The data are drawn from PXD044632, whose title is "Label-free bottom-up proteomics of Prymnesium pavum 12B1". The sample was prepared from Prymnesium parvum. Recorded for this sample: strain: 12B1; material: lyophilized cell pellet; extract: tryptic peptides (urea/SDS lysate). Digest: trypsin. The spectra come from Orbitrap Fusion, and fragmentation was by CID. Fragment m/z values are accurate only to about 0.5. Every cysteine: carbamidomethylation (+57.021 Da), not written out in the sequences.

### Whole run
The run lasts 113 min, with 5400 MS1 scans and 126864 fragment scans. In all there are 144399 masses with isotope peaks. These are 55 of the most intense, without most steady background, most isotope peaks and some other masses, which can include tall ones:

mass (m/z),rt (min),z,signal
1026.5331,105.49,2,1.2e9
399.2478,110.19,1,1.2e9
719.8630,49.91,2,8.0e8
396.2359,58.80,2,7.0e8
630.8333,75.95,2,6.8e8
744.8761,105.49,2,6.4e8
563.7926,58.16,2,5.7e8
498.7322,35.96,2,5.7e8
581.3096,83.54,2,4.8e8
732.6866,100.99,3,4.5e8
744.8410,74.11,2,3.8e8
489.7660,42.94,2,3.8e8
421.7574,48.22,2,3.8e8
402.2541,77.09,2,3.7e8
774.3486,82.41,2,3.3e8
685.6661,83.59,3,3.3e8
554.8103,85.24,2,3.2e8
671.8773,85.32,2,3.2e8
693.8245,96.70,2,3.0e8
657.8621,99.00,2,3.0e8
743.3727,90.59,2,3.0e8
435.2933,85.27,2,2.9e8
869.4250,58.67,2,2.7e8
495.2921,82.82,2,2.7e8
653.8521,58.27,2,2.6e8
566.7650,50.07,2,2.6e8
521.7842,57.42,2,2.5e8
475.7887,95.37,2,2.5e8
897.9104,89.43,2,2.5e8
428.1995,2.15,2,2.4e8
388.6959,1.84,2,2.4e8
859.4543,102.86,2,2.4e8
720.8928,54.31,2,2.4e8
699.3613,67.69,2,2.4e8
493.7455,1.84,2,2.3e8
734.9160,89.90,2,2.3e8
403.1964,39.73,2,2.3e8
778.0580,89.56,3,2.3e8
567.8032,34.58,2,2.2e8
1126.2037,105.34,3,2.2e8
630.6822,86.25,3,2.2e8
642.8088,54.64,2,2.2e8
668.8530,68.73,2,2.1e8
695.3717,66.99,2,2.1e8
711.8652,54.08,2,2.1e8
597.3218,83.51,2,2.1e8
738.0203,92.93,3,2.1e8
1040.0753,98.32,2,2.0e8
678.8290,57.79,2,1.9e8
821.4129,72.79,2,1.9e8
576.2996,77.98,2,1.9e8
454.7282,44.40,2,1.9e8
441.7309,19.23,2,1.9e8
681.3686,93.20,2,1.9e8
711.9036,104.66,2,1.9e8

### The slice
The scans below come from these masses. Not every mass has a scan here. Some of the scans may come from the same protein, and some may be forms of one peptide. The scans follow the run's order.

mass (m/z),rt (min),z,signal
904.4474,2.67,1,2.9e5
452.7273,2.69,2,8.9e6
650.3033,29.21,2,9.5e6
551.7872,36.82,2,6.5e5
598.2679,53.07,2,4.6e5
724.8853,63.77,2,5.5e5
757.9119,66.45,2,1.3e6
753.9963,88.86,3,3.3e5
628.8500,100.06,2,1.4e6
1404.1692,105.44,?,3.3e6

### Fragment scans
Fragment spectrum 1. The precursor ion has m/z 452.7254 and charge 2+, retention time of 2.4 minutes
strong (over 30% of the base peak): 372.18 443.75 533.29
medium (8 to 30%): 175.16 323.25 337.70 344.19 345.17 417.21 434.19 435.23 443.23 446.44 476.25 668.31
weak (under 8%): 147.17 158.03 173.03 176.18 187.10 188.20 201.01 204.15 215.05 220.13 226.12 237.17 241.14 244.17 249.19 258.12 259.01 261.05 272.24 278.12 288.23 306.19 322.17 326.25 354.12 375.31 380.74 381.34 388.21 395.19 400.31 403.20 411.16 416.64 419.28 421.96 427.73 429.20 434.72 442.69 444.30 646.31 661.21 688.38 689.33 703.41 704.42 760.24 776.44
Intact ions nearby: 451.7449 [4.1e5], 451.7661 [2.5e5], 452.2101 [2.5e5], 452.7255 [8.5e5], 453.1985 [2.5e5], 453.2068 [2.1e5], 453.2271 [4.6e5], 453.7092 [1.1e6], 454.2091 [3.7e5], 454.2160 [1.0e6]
Candidate: SGGGIGGGTGGK, 0.99
Assignments: {"147.17": "y1", "187.10": "y2-17", "204.15": "y2", "241.14": "b4-18", "244.17": "y3-17", "259.01": "b4", "344.19": "a5 or y4-18", "354.12": "b5-18", "372.18": "b5", "411.16": "b6-18", "419.28": "y5", "429.20": "b6", "443.75": "p-18(2+)", "476.25": "y6", "533.29": "y7", "646.31": "y8", "703.41": "y9"}

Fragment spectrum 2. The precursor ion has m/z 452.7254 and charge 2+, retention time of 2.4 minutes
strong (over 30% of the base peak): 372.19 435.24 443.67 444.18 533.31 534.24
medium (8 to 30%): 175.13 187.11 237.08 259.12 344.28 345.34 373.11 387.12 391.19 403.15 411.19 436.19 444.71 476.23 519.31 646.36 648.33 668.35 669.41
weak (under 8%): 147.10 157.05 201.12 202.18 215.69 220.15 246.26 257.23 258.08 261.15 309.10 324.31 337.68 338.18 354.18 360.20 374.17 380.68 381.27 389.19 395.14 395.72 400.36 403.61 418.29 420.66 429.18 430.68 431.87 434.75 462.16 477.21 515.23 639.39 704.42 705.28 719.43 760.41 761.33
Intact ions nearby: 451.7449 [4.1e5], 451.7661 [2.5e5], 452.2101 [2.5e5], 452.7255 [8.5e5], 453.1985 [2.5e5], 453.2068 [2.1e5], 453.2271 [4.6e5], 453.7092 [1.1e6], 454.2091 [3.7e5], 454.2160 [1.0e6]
Same precursor as scan 1 and at about the same time. The peaks in common include that scan's b4, b5, b6, y1, y6, y7 and y8.
Candidate: SGGGIGGGTGGK, 0.99
Assignments: {"147.10": "y1", "187.11": "y2-17", "259.12": "b4", "261.15": "y3", "344.28": "a5 or y4-18", "354.18": "b5-18", "372.19": "b5", "373.11": "b5+i", "411.19": "b6-18", "429.18": "b6", "443.67": "p-18(2+)", "476.23": "y6", "477.21": "y6+i", "533.31": "y7", "534.24": "y7+i", "646.36": "y8", "760.41": "y10", "761.33": "y10+i"}

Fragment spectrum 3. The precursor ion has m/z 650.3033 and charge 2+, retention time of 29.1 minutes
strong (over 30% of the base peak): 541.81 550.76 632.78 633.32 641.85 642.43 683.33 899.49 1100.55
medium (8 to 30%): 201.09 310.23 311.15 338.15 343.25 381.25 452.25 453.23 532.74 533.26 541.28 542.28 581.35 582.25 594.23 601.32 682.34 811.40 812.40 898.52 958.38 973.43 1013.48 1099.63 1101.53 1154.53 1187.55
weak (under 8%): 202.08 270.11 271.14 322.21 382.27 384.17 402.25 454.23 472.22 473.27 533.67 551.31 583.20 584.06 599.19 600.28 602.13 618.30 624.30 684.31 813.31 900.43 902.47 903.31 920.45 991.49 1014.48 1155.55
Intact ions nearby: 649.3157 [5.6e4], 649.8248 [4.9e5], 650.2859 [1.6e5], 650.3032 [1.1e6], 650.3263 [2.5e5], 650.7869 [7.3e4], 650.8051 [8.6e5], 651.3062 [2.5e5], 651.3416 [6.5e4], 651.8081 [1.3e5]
Candidate: LSSNSETEAAYK, 0.99
Assignments: {"201.09": "b2", "270.11": "b3-18", "271.14": "b3-17", "310.23": "y2", "381.25": "y3", "384.17": "b4-18", "402.25": "b4", "452.25": "y4", "472.22": "b5-17", "541.28": "y10-18(2+)", "581.35": "y5", "601.32": "b6-17", "618.30": "b6", "682.34": "y6", "811.40": "y7", "898.52": "y8", "902.47": "b9-17", "973.43": "b10-17", "1099.63": "y10"}

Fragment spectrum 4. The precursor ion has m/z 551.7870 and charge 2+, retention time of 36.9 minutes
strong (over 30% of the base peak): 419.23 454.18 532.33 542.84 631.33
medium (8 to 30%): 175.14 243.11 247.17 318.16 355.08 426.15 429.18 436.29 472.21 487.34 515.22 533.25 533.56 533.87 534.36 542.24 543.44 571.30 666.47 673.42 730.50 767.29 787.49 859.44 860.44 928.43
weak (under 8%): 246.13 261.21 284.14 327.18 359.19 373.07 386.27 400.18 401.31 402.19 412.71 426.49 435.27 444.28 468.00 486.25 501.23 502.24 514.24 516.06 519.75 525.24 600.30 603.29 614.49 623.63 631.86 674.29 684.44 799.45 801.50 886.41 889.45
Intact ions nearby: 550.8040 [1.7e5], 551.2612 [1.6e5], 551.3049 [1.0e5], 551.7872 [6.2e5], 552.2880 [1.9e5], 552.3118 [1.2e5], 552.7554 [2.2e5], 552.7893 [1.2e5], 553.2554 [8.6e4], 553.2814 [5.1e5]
Candidate: EGDAVVLTGNK, 0.99
Assignments: {"243.11": "y2-18", "261.21": "y2", "284.14": "b3-18", "318.16": "y3", "355.08": "b4-18", "373.07": "b4", "419.23": "y4", "454.18": "b5-18", "472.21": "b5", "487.34": "y10(2+)", "514.24": "y5-18", "532.33": "y5", "533.25": "y5+i", "542.84": "p-18(2+)", "571.30": "b6", "631.33": "y6", "684.44": "b7", "730.50": "y7", "801.50": "y8", "928.43": "a10"}

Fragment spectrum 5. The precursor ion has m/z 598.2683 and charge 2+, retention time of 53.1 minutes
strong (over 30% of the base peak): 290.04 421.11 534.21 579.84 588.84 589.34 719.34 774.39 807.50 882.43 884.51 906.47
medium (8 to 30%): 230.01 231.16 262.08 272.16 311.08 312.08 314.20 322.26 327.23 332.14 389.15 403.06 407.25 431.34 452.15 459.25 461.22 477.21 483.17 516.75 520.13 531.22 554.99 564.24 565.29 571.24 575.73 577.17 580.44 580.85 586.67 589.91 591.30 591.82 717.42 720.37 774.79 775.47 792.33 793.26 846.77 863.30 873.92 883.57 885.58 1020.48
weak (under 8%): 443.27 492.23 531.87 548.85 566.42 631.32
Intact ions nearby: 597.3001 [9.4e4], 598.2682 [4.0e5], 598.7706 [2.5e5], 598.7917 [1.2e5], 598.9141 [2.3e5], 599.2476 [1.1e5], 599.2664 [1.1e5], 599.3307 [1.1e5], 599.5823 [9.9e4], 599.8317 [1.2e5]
Candidate: CEVSEAIMEK, 0.80; alternatively anything else, 0.20
Assignments: {"262.08": "a2", "272.16": "b2-18", "290.04": "b2", "389.15": "b3", "407.25": "y3", "589.34": "p-18(2+)", "591.30": "y5", "720.37": "y6", "807.50": "y7", "906.47": "y8"}

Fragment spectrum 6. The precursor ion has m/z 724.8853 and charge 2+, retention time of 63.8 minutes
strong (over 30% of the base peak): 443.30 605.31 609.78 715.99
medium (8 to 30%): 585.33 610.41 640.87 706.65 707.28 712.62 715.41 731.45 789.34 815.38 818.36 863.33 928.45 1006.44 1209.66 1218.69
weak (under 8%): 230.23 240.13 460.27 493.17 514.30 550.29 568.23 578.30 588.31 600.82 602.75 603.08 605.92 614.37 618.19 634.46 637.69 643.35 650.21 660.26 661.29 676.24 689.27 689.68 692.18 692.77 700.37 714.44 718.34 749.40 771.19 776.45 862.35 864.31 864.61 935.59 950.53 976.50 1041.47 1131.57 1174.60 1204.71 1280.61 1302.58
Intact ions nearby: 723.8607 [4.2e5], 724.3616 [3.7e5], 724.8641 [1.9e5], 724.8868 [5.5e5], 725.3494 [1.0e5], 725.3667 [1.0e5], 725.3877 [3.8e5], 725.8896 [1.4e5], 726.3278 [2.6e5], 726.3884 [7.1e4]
Candidate: APAPALLDDAAPAQK, 0.99
Assignments: {"240.13": "b3", "443.30": "y4", "514.30": "y5", "568.23": "y6-17", "585.33": "y6", "605.31": "y12(2+)", "634.46": "b7", "640.87": "y13(2+)", "700.37": "y7", "715.99": "p-18(2+)", "731.45": "b8-18", "749.40": "b8", "815.38": "y8", "928.45": "y9", "935.59": "b10", "1006.44": "b11", "1041.47": "y10", "1174.60": "b13", "1209.66": "y12", "1280.61": "y13", "1302.58": "b14"}

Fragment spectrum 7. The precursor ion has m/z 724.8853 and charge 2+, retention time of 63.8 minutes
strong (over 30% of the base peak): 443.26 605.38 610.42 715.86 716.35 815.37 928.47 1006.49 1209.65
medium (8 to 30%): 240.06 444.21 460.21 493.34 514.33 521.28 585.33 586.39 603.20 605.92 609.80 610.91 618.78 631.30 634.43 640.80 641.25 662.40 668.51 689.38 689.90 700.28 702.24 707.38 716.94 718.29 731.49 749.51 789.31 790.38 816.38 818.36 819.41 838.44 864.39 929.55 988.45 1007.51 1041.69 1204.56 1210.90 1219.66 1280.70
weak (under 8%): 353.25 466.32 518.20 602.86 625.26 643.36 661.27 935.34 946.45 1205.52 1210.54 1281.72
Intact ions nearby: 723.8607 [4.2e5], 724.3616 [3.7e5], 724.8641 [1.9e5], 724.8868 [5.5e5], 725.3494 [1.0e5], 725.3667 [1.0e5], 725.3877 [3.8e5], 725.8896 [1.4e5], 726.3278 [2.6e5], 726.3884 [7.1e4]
The same precursor as scan 6 and at about the same time. Recurring here: scan 6's y7, y8, y9, y10, y12, y12(2+), y13 and y13(2+).
Candidate: APAPALLDDAAPAQK, 0.99
Assignments: {"240.06": "b3", "443.26": "y4", "444.21": "y4+i", "493.34": "a6", "514.33": "y5", "521.28": "b6", "585.33": "y6", "586.39": "y6+i", "605.38": "y12(2+)", "634.43": "b7", "640.80": "y13(2+)", "689.38": "y14(2+)", "700.28": "y7", "716.35": "p-18(2+)", "731.49": "b8-18", "749.51": "b8", "815.37": "y8", "816.38": "y8+i", "864.39": "b9", "928.47": "y9", "929.55": "y9+i", "935.34": "b10", "988.45": "b11-18", "1006.49": "b11", "1007.51": "b11+i", "1041.69": "y10", "1209.65": "y12", "1210.54": "y12+i", "1280.70": "y13", "1281.72": "y13+i"}

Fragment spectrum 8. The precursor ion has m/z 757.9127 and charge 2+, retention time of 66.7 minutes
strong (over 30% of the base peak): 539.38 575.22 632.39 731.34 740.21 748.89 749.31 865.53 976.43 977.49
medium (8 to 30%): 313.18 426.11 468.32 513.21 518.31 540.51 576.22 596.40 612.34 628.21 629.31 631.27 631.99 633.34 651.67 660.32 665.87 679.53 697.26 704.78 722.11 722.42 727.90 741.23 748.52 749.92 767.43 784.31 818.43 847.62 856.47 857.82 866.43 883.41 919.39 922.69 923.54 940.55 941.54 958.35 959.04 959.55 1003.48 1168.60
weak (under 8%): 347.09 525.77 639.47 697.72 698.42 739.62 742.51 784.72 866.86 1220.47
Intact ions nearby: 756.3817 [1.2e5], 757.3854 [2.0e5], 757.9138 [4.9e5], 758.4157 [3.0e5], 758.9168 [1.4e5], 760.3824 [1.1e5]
Candidate: LAQLLGTSVGGGNTAR, 0.99
Assignments: {"313.18": "b3", "347.09": "y3", "518.31": "y5", "539.38": "b5", "540.51": "b5+i", "575.22": "y6", "576.22": "y6+i", "596.40": "b6", "632.39": "y7", "633.34": "y7+i", "665.87": "y14(2+)", "731.34": "y8", "749.31": "p-18(2+)", "767.43": "b8-17", "818.43": "y9", "865.53": "b9-18", "866.43": "b9-18+i", "883.41": "b9", "919.39": "y10", "923.54": "b10-17", "940.55": "b10", "941.54": "b10+i", "976.43": "y11", "977.49": "y11+i", "1168.60": "b13"}

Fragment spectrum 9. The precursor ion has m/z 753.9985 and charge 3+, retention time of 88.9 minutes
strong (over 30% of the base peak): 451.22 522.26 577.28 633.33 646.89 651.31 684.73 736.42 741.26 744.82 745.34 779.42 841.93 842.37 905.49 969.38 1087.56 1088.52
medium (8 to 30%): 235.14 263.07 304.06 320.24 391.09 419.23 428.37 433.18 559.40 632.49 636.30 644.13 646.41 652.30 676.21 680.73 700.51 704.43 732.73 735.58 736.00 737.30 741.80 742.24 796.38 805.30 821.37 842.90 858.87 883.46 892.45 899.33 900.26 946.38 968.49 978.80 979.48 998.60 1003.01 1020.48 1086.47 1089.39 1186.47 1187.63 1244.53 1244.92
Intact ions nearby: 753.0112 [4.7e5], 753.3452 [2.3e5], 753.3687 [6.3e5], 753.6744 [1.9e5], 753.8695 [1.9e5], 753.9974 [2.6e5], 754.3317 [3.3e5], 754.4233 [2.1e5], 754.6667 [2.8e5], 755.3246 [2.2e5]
Candidate: RGEYDDFNDQQLQEAFER, 0.99
Assignments: {"304.06": "y2", "433.18": "y3-18", "451.22": "y3", "522.26": "y4", "632.49": "y10(2+)", "633.33": "y5-18", "651.31": "y5", "652.30": "y5+i", "684.73": "b11(2+)", "736.42": "b6", "737.30": "b6+i", "741.26": "b12(2+)", "779.42": "y6", "796.38": "b13-18(2+)", "805.30": "b13(2+)", "883.46": "b7", "892.45": "y7", "905.49": "b15(2+)", "978.80": "b16(2+)", "1020.48": "y8"}

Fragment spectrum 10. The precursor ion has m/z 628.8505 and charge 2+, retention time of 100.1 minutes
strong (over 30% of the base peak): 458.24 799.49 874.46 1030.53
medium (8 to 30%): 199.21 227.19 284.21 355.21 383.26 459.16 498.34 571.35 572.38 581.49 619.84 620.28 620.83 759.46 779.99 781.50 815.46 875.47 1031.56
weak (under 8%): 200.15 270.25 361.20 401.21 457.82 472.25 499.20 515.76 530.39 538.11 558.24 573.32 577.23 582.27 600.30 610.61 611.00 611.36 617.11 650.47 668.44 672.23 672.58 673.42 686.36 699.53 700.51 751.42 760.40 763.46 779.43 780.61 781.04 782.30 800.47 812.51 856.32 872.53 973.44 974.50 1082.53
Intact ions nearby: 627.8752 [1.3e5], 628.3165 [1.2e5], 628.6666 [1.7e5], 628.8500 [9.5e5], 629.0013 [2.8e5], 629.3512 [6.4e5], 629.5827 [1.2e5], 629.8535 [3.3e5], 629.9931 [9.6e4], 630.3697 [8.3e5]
Candidate: LLGVDSTLPWR, 0.99
Assignments: {"199.21": "a2", "227.19": "b2", "284.21": "b3", "355.21": "a4", "361.20": "y2", "383.26": "b4", "458.24": "y3", "459.16": "y3+i", "498.34": "b5", "499.20": "b5+i", "515.76": "y9(2+)", "571.35": "y4", "572.38": "y4+i", "619.84": "p-18(2+)", "668.44": "b7-18", "686.36": "b7", "759.46": "y6", "760.40": "y6+i", "781.50": "b8-18", "782.30": "b8-18+i", "799.49": "b8", "800.47": "b8+i", "874.46": "y7", "875.47": "y7+i", "973.44": "y8", "974.50": "y8+i", "1030.53": "y9", "1031.56": "y9+i", "1082.53": "b10"}

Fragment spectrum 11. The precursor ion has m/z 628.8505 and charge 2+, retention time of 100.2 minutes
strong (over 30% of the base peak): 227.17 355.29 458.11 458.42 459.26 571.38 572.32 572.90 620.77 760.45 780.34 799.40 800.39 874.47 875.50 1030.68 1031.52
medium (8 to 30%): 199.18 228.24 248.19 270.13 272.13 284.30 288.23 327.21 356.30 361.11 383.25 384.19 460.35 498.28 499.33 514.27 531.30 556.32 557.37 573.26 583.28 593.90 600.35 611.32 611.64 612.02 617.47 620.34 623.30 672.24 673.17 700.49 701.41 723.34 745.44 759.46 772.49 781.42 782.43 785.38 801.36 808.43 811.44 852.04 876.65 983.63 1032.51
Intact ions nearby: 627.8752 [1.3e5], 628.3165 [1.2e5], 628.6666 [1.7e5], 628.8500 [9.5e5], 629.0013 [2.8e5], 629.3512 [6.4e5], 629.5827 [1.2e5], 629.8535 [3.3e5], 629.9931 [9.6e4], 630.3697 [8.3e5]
The same precursor as scan 10 and at about the same time. The peaks in common include that scan's b5, b8, y2, y3, y4, y6, y7 and y9.
Candidate: LLGVDSTLPWR, 0.99
Assignments: {"199.18": "a2", "227.17": "b2", "284.30": "b3", "355.29": "a4", "361.11": "y2", "383.25": "b4", "458.11": "y3", "498.28": "b5", "571.38": "y4", "572.32": "y10(2+)", "672.24": "y5", "759.46": "y6", "799.40": "b8", "874.47": "y7", "1030.68": "y9"}

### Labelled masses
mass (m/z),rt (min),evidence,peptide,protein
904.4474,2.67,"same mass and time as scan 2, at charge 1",SGGGIGGGTGGK,Uncharacterized protein (A0AB34JTI3)
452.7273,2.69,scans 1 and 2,SGGGIGGGTGGK,Uncharacterized protein (A0AB34JTI3)
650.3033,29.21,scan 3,LSSNSETEAAYK,G protein gamma domain-containing protein (A0AB34JJP4)
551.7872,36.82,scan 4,EGDAVVLTGNK,Enoyl reductase (ER) domain-containing protein (A0AB34JYF5)
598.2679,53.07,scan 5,CEVSEAIMEK (uncertain),-
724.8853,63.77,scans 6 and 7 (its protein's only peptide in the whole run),APAPALLDDAAPAQK,PH domain-containing protein (A0AB34JXA1) (rests on one peptide)
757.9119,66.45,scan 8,LAQLLGTSVGGGNTAR,Kinesin motor domain-containing protein (A0AB34K5L5)
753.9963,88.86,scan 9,RGEYDDFNDQQLQEAFER,Uncharacterized protein (A0AB34JTI3)
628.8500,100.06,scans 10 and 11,LLGVDSTLPWR,Enoyl reductase (ER) domain-containing protein (A0AB34JYF5)
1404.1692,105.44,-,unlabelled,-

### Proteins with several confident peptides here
- Scans 1, 2 and 9: 2 peptides of Uncharacterized protein (AB1Y20_019231, A0AB34JTI3). These scans cover residues 330-341 and 358-375 of its 434 residues.
- Scans 4, 10 and 11: 2 peptides of Enoyl reductase (ER) domain-containing protein (AB1Y20_015455, A0AB34JYF5). These scans cover residues 116-126 and 300-310 of its 380 residues.